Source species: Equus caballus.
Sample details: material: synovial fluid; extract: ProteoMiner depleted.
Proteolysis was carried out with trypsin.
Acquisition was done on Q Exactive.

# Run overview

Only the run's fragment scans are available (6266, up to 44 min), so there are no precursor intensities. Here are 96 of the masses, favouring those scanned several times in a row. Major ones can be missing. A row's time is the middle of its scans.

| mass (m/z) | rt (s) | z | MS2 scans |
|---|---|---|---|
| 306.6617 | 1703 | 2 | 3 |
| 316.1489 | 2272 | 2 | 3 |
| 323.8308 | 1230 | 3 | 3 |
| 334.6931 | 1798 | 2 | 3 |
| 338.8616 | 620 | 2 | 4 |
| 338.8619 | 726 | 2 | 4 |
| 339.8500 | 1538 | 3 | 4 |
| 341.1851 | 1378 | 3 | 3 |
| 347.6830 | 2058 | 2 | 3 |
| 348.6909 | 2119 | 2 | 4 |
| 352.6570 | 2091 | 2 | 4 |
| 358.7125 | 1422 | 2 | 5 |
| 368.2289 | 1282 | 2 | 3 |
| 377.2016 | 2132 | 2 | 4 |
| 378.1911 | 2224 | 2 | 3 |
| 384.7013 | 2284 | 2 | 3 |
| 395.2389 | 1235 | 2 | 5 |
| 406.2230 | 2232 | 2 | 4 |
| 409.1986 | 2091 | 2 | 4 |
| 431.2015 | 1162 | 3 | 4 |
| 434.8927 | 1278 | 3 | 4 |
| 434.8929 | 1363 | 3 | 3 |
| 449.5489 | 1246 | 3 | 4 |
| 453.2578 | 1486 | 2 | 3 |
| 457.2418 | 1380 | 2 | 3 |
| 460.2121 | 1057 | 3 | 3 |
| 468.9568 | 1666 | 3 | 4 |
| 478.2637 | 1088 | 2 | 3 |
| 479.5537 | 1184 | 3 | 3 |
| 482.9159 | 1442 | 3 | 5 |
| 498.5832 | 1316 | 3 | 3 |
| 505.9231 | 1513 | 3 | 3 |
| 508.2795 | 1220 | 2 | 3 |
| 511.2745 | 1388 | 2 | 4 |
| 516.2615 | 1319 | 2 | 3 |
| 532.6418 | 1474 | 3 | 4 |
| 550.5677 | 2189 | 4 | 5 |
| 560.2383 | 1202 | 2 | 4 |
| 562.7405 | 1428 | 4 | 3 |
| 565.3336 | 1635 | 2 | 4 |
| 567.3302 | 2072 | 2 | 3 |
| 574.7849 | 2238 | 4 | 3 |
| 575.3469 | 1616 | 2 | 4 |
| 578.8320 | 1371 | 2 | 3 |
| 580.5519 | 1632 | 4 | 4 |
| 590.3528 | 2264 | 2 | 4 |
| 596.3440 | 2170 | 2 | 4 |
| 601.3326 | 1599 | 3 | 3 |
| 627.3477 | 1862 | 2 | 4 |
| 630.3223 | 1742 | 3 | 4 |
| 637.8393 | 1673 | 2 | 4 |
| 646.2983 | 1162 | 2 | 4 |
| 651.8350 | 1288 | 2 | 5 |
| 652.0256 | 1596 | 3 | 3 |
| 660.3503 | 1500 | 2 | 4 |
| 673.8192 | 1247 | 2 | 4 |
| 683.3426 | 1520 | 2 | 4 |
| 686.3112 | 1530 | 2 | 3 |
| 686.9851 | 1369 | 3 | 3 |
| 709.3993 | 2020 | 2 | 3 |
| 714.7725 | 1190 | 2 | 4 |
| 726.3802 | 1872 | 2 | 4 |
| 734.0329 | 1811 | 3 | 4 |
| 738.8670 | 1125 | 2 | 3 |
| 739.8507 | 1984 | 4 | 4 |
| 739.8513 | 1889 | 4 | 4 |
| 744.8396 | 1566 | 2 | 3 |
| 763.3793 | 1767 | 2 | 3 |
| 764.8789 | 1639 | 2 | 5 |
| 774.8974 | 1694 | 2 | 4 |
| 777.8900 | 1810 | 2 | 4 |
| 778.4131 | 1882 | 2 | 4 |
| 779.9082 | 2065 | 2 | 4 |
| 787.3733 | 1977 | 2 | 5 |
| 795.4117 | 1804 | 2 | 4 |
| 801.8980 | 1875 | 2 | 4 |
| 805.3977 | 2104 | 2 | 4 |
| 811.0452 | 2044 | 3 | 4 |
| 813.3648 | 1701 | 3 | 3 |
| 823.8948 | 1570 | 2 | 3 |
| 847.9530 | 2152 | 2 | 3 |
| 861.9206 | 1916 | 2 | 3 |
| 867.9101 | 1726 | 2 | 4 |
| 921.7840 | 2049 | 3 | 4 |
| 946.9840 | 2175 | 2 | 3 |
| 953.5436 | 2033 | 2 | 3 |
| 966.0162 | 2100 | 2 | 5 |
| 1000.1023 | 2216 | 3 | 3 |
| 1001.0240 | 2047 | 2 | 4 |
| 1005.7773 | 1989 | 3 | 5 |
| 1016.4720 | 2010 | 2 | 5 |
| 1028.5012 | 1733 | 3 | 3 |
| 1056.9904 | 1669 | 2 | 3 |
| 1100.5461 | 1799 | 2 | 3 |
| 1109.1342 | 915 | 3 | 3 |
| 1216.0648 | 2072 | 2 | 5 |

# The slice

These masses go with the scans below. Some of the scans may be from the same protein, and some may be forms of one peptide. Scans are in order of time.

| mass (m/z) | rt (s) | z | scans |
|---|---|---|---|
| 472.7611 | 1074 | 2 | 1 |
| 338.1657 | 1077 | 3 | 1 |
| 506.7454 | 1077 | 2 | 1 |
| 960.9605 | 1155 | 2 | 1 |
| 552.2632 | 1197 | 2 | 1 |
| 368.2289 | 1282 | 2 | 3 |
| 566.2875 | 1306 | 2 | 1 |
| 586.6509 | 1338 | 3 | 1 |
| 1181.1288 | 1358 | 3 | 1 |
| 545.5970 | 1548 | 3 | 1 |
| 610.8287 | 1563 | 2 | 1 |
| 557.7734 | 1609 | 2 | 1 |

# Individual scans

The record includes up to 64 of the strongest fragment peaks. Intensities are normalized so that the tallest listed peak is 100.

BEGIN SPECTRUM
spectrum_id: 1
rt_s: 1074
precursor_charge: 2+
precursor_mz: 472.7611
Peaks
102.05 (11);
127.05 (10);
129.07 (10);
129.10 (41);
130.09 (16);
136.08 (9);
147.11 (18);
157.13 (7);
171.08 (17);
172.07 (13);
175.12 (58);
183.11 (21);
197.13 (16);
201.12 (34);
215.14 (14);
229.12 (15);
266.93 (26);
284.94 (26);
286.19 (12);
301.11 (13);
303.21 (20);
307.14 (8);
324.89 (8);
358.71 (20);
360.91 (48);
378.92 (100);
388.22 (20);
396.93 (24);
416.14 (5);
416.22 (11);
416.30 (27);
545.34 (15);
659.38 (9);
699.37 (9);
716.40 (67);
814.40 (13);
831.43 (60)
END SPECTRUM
Candidates, best first:
1. LDGNEIKR (0.99)
Peak labels:
  175.12 y1
  303.21 y2
  416.30 y3
  545.34 y4
  659.38 y5
  716.40 y6
  358.71 y6(2+)
  831.43 y7
  416.22 y7(2+)
  229.12 b2
  286.19 y2-17
  699.37 y6-17
  814.40 y7-17
  201.12 a2
  172.07 int(GN)
  301.11 int(GNE)
  416.14 int(DGNE)
  102.05 imm. E

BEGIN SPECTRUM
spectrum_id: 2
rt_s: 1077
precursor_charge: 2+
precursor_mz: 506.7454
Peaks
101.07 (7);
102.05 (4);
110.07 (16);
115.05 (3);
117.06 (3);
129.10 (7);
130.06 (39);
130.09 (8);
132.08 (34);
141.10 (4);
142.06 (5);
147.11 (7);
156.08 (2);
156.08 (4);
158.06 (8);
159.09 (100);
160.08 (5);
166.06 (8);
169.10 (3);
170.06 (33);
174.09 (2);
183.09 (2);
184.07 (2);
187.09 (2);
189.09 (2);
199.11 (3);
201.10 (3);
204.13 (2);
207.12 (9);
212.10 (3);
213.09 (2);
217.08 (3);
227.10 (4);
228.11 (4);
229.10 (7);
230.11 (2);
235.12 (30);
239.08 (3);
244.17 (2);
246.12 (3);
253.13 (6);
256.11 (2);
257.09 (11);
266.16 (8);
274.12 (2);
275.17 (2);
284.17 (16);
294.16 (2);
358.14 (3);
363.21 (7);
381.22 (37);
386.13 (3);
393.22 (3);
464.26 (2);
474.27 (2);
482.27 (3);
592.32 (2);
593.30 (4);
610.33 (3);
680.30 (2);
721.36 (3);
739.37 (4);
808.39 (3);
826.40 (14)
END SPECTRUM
Candidates, best first:
1. WSEQTPHK (0.99)
Peak labels:
  147.11 y1
  284.17 y2
  381.22 y3
  482.27 y4
  610.33 y5
  739.37 y6
  826.40 y7
  274.12 b2
  129.10 y1-18
  130.09 y1-17
  266.16 y2-18
  363.21 y3-18
  464.26 y4-18
  592.32 y5-18
  593.30 y5-17
  721.36 y6-18
  808.39 y7-18
  256.11 b2-18
  246.12 a2
  189.09 int(SE-28)
  199.11 int(TP)
  207.12 int(PH-28)
  212.10 int(QT-18)
  217.08 int(SE)
  230.11 int(QT)
  235.12 int(PH)
  101.07 imm. Q
  102.05 imm. E
  110.07 imm. H
  159.09 imm. W

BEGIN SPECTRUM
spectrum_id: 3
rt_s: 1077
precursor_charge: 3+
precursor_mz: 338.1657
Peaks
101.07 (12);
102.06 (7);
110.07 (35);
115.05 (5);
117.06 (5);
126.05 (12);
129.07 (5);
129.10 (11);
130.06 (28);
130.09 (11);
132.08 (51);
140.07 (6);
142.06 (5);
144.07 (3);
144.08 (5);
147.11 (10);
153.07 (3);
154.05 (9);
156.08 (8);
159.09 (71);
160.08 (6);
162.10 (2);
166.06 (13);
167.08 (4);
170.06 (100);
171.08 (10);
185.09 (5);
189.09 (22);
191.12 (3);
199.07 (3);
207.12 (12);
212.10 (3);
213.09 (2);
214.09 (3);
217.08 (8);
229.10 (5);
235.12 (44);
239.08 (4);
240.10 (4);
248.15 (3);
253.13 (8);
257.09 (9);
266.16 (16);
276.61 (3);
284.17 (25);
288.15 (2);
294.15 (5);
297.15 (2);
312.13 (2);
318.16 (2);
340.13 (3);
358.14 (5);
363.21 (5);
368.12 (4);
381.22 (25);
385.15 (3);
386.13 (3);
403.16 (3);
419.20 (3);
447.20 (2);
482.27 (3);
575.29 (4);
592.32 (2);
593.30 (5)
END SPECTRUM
Same neutral mass as scan 2, in a different charge state and at about the same time. Recurring here: scan 2's y1, y2, y3 and y4.
Candidates, best first:
1. WSEQTPHK (0.99)
Peak labels:
  147.11 y1
  284.17 y2
  381.22 y3
  191.12 y3(2+)
  482.27 y4
  403.16 b3
  129.10 y1-18
  130.09 y1-17
  266.16 y2-18
  363.21 y3-18
  592.32 y5-18
  593.30 y5-17
  297.15 y5-17(2+)
  385.15 b3-18
  101.07 imm. Q
  102.06 imm. E
  110.07 imm. H
  159.09 imm. W

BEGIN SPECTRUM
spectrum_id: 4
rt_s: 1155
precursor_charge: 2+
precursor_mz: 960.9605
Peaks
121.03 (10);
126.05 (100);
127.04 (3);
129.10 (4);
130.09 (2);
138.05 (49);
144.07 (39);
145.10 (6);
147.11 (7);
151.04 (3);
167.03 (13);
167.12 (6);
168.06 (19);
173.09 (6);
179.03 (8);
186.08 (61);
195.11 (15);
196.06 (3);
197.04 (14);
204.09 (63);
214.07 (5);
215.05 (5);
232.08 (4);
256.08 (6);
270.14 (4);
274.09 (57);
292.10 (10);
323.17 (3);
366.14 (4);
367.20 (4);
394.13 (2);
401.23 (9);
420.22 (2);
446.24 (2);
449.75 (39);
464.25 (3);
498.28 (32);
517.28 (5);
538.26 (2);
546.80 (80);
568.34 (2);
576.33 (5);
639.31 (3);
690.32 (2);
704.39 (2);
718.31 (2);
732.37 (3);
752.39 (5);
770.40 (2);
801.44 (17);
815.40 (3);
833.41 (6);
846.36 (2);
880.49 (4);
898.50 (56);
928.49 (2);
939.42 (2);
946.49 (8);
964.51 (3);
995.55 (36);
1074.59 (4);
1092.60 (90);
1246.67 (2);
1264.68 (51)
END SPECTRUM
Candidates, best first:
1. TAPPPPGASQTIK plus O-linked sugar of composition HexNAc1Hex1NeuAc1 (+656.228 Da), site not determined (0.90)
Peak labels:
  147.11 y1
  576.33 y5
  704.39 y7
  801.44 y8
  401.23 y8(2+)
  898.50 y9
  449.75 y9(2+)
  995.55 y10
  498.28 y10(2+)
  1092.60 y11
  546.80 y11(2+)
  173.09 b2
  270.14 b3
  367.20 b4
  464.25 b5
  129.10 y1-18
  130.09 y1-17
  880.49 y9-18
  1074.59 y11-18
  446.24 b5-18
  145.10 a2
  138.05 HexNAc fragment
  144.07 HexNAc fragment
  168.06 HexNAc-2H2O
  186.08 HexNAc-H2O
  204.09 HexNAc
  274.09 NeuAc-H2O
  292.10 NeuAc
  366.14 HexHexNAc
  1264.68 Y0
  167.12 int(PP-28)
  195.11 int(PP)
  323.17 int(PPGA)
  420.22 int(PPPGA)
  517.28 int(PPPPGA)
  538.26 int(PPGASQ)

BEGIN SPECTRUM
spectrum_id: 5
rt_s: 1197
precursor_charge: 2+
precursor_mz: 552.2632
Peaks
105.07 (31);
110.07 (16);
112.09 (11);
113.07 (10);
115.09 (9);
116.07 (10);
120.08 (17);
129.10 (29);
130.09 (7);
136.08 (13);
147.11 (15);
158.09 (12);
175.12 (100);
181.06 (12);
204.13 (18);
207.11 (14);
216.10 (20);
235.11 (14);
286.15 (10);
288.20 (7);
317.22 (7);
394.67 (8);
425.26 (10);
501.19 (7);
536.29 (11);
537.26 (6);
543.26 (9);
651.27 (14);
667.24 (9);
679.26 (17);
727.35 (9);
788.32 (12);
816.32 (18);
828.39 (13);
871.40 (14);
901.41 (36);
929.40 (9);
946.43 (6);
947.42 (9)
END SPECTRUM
Candidates, best first:
1. SQTGPGEHLR with a sodium ion in place of a proton (+21.982 Da) (unlocalised) (0.35)
Peak labels:
  175.12 y1
  288.20 y2
  425.26 y3
  216.10 b2
  679.26 b7
  816.32 b8
  929.40 b9
  158.09 y1-17
  871.40 y8-17
  651.27 a7
  788.32 a8
  901.41 a9
  543.26 precursor-18(2+)
  110.07 imm. H
  112.09 imm. R-17

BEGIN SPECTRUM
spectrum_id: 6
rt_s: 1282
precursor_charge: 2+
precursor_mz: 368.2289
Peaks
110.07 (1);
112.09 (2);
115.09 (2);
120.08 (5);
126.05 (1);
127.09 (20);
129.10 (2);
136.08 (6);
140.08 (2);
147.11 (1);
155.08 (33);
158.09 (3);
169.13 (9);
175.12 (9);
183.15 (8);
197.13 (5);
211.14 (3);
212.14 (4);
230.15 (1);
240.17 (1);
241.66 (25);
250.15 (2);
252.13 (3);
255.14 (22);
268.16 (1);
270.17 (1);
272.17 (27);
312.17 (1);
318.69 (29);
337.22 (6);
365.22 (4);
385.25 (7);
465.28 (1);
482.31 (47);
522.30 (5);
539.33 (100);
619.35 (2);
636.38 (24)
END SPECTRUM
Candidates, best first:
1. VPGPLPR (0.99)
Peak labels:
  175.12 y1
  272.17 y2
  385.25 y3
  482.31 y4
  241.66 y4(2+)
  539.33 y5
  270.17 y5(2+)
  636.38 y6
  318.69 y6(2+)
  197.13 b2
  158.09 y1-17
  255.14 y2-17
  465.28 y4-17
  522.30 y5-17
  619.35 y6-17
  169.13 a2
  127.09 int(PG-28)
  155.08 int(PG)
  183.15 int(PL-28)
  211.14 int(PL)
  252.13 int(PGP)
  268.16 int(GPL)
  365.22 int(PGPL)
  112.09 imm. R-17

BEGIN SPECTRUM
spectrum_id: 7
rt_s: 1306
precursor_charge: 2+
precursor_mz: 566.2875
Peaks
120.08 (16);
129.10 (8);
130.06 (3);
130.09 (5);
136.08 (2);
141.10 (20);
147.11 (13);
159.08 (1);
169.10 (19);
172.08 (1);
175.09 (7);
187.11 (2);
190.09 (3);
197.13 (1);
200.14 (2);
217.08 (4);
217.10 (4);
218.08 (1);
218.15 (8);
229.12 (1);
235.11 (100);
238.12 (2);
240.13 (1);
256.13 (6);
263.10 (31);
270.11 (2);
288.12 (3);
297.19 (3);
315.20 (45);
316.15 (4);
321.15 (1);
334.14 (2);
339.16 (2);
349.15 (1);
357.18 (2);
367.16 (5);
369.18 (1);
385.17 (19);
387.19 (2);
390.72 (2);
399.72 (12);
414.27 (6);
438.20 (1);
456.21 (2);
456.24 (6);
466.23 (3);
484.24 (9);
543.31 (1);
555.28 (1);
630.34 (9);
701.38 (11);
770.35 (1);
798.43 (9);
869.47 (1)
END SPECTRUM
Candidates, best first:
1. DFAPASEVPAK (0.99)
Peak labels:
  147.11 y1
  218.15 y2
  315.20 y3
  414.27 y4
  543.31 y5
  630.34 y6
  701.38 y7
  798.43 y8
  399.72 y8(2+)
  869.47 y9
  263.10 b2
  334.14 b3
  129.10 y1-18
  130.09 y1-17
  200.14 y2-18
  297.19 y3-18
  390.72 y8-18(2+)
  235.11 a2
  141.10 int(AP-28)
  159.08 int(AS)
  169.10 int(AP)
  197.13 int(VP)
  217.08 int(SE)
  229.12 int(EV)
  238.12 int(PAS-18)
  240.13 int(APA)
  256.13 int(PAS)
  270.11 int(ASE-18)
  288.12 int(ASE)
  316.15 int(SEV)
  385.17 int(PASE)
  387.19 int(ASEV)
  484.24 int(PASEV)
  120.08 imm. F

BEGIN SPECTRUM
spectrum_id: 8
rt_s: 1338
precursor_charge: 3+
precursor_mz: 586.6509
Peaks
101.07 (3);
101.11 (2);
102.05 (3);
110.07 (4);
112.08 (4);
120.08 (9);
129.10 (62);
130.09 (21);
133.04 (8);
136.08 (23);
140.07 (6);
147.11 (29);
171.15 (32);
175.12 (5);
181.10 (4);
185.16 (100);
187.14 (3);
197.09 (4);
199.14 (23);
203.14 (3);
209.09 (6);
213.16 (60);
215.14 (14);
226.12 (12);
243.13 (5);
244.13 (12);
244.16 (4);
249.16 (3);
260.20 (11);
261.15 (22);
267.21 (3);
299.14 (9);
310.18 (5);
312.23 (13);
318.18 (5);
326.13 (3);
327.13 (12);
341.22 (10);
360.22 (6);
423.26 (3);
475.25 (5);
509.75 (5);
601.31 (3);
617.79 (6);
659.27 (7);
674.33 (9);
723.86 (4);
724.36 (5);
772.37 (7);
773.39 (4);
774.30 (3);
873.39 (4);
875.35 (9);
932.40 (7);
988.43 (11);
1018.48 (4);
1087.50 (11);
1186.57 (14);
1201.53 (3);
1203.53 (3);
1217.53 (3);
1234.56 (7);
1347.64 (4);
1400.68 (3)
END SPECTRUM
Candidates, best first:
1. VIVVITDGRSQDDVNK (0.99)
Peak labels:
  147.11 y1
  261.15 y2
  360.22 y3
  475.25 y4
  1018.48 y9
  509.75 y9(2+)
  1234.56 y11
  617.79 y11(2+)
  1347.64 y12
  674.33 y12(2+)
  723.86 y13(2+)
  773.39 y14(2+)
  213.16 b2
  312.23 b3
  129.10 y1-18
  130.09 y1-17
  244.13 y2-17
  1217.53 y11-17
  185.16 a2
  171.15 int(VV-28)
  187.14 int(IT-28)
  199.14 int(VV)
  215.14 int(IT)
  101.07 imm. Q
  101.11 imm. K
  724.36 y13(2+)+i

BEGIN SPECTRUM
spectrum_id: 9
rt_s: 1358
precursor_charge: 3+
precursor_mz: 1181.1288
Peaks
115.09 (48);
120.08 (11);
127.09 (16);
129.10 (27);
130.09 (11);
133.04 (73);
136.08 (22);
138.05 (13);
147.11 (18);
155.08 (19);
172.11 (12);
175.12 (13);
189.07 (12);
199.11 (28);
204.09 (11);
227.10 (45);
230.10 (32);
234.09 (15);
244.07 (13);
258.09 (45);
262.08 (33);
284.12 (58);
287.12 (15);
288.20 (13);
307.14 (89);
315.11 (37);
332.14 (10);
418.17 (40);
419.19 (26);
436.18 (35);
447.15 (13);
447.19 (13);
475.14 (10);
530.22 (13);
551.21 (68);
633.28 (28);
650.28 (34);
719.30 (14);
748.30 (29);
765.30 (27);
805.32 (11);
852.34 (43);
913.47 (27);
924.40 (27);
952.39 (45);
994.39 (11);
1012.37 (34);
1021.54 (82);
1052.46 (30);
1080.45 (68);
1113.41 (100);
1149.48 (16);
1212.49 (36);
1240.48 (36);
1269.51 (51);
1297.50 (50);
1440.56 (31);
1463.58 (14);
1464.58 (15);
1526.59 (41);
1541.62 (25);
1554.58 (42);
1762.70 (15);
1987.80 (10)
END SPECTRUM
Candidates, best first:
1. C(cam)TNTRDGFQC(cam)GPC(cam)PEGYTGNGVTC(cam)SDVDEC(cam)K (0.99)
Peak labels:
  147.11 y1
  307.14 y2
  436.18 y3
  551.21 y4
  650.28 y5
  765.30 y6
  852.34 y7
  1012.37 y8
  1113.41 y9
  1212.49 y10
  1269.51 y11
  1440.56 y13
  1541.62 y14
  1987.80 y18
  994.39 y18(2+)
  262.08 b2
  633.28 b5
  748.30 b6
  805.32 b7
  952.39 b8
  1080.45 b9
  1240.48 b10
  1297.50 b11
  1554.58 b13
  129.10 y1-18
  130.09 y1-17
  418.17 y3-18
  244.07 b2-18
  133.04 a1
  234.09 a2
  924.40 a8
  1052.46 a9
  1526.59 a13
  127.09 int(GP-28)
  155.08 int(GP)
  199.11 int(PE-28)
  227.10 int(PE)
  230.10 int(PC(cam)-28)
  258.09 int(PC(cam))
  284.12 int(PEG)
  315.11 int(C(cam)GP)
  447.19 int(PEGY)
  475.14 int(C(cam)GPC(cam))
  120.08 imm. F
  136.08 imm. Y

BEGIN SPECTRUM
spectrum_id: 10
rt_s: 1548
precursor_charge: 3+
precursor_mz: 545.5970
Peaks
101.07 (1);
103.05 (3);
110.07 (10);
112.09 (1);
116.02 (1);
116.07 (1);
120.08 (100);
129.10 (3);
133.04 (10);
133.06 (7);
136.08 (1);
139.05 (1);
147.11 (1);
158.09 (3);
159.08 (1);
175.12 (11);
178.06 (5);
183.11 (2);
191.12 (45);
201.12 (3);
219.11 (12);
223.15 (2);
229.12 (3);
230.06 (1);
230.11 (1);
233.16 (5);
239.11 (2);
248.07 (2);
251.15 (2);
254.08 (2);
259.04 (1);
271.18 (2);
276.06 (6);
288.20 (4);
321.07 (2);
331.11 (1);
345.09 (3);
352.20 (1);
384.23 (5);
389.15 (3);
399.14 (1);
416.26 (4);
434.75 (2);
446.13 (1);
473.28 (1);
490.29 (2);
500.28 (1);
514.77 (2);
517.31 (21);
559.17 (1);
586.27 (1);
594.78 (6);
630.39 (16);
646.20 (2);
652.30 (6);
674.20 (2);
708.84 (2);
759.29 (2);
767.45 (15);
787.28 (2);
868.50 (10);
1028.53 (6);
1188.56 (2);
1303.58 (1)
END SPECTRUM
Candidates, best first:
1. AFLDC(cam)C(cam)THITQLR (0.99)
Peak labels:
  175.12 y1
  288.20 y2
  416.26 y3
  517.31 y4
  630.39 y5
  767.45 y6
  384.23 y6(2+)
  868.50 y7
  434.75 y7(2+)
  1028.53 y8
  514.77 y8(2+)
  1188.56 y9
  594.78 y9(2+)
  1303.58 y10
  652.30 y10(2+)
  708.84 y11(2+)
  219.11 b2
  158.09 y1-17
  271.18 y2-17
  500.28 y4-17
  586.27 y9-17(2+)
  191.12 a2
  201.12 int(LD-28)
  223.15 int(HI-28)
  229.12 int(LD)
  230.11 int(TQ)
  239.11 int(TH)
  248.07 int(DC(cam)-28)
  251.15 int(HI)
  276.06 int(DC(cam))
  321.07 int(C(cam)C(cam))
  352.20 int(THI)
  389.15 int(LDC(cam))
  399.14 int(C(cam)TH)
  559.17 int(C(cam)C(cam)TH)
  101.07 imm. Q
  110.07 imm. H
  112.09 imm. R-17
  120.08 imm. F
  133.04 imm. C(cam)

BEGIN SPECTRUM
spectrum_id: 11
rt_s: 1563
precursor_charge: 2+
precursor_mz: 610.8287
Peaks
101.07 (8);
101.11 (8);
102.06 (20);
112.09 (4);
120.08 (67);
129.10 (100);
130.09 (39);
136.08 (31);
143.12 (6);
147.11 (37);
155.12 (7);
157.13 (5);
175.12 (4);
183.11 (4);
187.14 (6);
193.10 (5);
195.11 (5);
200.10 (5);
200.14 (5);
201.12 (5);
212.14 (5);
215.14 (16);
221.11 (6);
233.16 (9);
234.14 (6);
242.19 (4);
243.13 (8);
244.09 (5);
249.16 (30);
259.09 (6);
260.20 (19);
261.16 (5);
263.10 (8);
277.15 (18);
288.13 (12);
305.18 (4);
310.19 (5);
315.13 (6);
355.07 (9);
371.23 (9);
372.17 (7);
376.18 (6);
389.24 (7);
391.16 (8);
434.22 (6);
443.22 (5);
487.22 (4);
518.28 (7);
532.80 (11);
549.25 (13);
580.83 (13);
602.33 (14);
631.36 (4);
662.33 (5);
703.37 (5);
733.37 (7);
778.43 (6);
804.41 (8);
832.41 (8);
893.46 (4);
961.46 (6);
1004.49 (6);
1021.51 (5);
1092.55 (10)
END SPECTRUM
Candidates, best first:
1. KAQDFLEELK (0.99)
Peak labels:
  147.11 y1
  260.20 y2
  389.24 y3
  518.28 y4
  631.36 y5
  778.43 y6
  893.46 y7
  1021.51 y8
  1092.55 y9
  200.14 b2
  443.22 b4
  703.37 b6
  832.41 b7
  961.46 b8
  129.10 y1-18
  130.09 y1-17
  242.19 y2-18
  371.23 y3-18
  1004.49 y8-17
  183.11 b2-17
  310.19 b3-18
  101.11 a1
  315.13 int(AQD)
  372.17 int(LEE)
  376.18 int(DFL)
  391.16 int(QDF)
  101.07 imm. Q
  102.06 imm. E
  120.08 imm. F
Further peaks fit a co-eluting peptide: ASFLAAIDEASK, charge 2, m/z 611.82; its peaks: y2 234.14, y3 305.18, y4 434.22, y5 549.25, y6 662.33, y7 733.37, y8 804.41

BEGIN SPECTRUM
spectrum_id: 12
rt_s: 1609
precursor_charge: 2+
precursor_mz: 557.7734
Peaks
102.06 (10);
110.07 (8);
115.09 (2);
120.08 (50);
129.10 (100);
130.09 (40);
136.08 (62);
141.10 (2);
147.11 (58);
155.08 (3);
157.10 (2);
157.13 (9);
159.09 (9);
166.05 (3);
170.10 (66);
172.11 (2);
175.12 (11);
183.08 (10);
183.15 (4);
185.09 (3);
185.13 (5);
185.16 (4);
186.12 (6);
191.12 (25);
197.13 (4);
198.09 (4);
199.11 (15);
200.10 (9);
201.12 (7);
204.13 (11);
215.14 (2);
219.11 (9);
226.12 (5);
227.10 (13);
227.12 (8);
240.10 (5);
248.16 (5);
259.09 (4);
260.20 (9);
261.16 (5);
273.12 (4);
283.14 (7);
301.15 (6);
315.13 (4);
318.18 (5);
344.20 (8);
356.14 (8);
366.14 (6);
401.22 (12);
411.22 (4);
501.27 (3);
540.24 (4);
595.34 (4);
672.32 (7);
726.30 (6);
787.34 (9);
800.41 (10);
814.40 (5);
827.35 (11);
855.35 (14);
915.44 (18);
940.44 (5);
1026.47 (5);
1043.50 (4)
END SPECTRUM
Against scan 11, this peptide measures about 106.11 Da lighter. Shared peaks include that scan's y1 and y2. Shifted by that mass: that scan's b8 to 855.35 (b7 here).
Candidates, best first:
1. AQDFLEELK and a sodium ion in place of a proton (+21.982 Da), position not fixed by the fragments (0.90)
Peak labels:
  147.11 y1
  260.20 y2
  411.22 y3
  800.41 y6
  915.44 y7
  1043.50 y8
  200.10 b2
  315.13 b3
  855.35 b7
  129.10 y1-18
  130.09 y1-17
  1026.47 y8-17
  183.08 b2-17
  172.11 a2
  827.35 a7
  102.06 imm. E
  120.08 imm. F

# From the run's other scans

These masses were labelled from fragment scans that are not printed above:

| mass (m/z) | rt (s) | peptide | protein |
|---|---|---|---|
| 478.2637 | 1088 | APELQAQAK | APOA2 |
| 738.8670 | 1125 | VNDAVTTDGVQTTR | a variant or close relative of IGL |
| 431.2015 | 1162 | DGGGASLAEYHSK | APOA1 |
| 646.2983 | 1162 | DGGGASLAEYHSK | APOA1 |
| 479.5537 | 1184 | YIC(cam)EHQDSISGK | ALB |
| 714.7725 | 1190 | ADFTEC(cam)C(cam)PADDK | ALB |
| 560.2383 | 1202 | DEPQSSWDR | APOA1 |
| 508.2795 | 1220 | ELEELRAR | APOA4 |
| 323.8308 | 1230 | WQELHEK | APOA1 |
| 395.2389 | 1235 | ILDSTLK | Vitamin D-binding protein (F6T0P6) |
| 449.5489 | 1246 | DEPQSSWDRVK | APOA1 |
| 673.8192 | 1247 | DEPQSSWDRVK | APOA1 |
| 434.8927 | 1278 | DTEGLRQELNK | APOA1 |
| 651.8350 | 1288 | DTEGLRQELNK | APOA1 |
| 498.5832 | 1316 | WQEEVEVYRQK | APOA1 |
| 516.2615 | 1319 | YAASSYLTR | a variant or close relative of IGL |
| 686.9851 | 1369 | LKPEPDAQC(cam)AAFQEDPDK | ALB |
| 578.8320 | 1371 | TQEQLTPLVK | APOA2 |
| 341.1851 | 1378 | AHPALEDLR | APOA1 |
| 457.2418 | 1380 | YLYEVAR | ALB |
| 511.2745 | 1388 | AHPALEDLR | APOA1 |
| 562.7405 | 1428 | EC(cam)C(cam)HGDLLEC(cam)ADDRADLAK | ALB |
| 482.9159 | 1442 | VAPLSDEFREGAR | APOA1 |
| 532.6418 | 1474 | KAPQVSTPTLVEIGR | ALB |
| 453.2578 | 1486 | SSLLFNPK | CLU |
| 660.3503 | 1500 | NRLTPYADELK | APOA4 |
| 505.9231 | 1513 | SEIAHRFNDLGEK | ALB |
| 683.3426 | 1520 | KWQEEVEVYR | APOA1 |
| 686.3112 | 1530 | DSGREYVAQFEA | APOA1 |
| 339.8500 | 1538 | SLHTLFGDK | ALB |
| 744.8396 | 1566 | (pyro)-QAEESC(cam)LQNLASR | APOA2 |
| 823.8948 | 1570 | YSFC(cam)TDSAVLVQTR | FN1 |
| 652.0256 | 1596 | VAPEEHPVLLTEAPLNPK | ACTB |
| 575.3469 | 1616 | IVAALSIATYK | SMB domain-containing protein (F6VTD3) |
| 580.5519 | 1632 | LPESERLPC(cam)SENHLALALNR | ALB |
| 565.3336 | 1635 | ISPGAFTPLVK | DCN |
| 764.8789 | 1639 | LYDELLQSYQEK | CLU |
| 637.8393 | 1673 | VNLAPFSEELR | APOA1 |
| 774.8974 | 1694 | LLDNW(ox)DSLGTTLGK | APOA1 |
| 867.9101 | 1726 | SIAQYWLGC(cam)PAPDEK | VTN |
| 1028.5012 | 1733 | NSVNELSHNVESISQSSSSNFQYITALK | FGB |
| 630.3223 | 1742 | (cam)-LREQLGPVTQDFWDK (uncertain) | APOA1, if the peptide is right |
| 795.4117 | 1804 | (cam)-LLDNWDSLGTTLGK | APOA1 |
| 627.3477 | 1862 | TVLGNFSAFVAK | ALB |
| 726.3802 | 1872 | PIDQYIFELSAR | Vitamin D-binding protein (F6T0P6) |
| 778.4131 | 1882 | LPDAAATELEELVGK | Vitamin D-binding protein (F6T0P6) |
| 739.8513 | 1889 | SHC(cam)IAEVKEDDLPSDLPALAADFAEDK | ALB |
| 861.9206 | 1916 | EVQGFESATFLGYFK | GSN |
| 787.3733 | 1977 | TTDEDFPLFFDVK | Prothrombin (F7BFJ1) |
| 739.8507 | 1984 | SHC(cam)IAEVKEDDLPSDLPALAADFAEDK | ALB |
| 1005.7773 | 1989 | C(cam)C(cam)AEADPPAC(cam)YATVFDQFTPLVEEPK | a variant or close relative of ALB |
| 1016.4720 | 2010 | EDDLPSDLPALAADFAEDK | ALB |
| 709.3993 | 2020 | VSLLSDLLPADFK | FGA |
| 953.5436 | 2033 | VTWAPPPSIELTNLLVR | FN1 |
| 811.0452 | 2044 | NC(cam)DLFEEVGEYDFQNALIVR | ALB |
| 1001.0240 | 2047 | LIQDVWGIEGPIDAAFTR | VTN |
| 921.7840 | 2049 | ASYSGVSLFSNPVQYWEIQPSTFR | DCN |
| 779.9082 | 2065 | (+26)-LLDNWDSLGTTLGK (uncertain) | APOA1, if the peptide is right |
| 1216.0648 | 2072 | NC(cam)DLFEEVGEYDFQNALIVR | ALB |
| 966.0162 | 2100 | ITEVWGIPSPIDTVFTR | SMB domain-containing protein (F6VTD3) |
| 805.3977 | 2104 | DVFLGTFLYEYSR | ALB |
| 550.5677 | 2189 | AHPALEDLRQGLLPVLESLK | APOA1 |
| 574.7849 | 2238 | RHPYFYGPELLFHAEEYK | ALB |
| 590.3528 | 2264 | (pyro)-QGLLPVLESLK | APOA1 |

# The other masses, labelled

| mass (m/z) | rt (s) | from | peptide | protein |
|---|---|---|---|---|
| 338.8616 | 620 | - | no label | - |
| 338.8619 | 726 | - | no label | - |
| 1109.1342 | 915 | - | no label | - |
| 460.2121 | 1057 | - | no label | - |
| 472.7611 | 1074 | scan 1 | LDGNEIKR | FMOD |
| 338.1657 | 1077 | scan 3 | WSEQTPHK | PLG |
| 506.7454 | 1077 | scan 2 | WSEQTPHK | PLG |
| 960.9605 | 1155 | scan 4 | TAPPPPGASQTIK, carrying O-linked sugar of composition HexNAc1Hex1NeuAc1 (+656.228 Da) at an undetermined site | Uncharacterized protein (A0A9L0SX36) |
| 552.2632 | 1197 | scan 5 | SQTGPGEHLR with a sodium ion in place of a proton (+21.982 Da) (unlocalised) (only a guess) | THBS4, if the peptide is right |
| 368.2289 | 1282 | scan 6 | VPGPLPR | FMOD |
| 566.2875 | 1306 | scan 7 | DFAPASEVPAK | Uncharacterized protein (A0A9L0SX36) |
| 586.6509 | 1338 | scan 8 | VIVVITDGRSQDDVNK | COL14A1 |
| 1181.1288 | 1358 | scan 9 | C(cam)TNTRDGFQC(cam)GPC(cam)PEGYTGNGVTC(cam)SDVDEC(cam)K | THBS4 |
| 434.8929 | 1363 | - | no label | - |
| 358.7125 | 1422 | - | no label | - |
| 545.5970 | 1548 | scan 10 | AFLDC(cam)C(cam)THITQLR | Complement C3 (A0A9L0RG95) |
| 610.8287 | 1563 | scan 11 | KAQDFLEELK | THBS4 |
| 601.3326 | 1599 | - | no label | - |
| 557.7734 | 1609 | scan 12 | AQDFLEELK with a sodium ion in place of a proton (+21.982 Da); the site is not settled | THBS4 |
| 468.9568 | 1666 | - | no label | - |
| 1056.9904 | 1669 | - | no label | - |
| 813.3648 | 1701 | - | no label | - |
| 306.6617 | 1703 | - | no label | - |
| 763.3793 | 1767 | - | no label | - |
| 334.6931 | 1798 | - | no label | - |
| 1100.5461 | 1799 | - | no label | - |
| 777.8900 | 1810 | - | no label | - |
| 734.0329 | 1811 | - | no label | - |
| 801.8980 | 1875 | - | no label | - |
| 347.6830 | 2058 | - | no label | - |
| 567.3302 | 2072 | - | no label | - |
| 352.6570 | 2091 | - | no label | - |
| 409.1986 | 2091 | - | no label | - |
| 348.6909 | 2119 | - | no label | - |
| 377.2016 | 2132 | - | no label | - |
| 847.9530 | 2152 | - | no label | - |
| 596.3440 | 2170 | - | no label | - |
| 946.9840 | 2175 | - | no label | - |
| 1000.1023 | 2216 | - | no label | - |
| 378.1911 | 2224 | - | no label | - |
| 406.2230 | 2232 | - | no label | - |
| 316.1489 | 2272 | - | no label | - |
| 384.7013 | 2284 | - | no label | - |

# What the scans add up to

- Scans 1 and 6: 2 peptides of Fibromodulin (FMOD, A2Q126). These scans cover residues 170-176 and 350-357 of its 376 residues.
- Scans 4 and 7: 2 peptides of Uncharacterized protein (A0A9L0SX36). These scans cover residues 27-39 and 185-195 of its 813 residues.
- Scans 9, 11 and 12: 3 peptides of Thrombospondin-4 (THBS4, F7E0P3). These scans cover residues 178-187 and 301-331 of its 961 residues. Scan 5 may belong here too.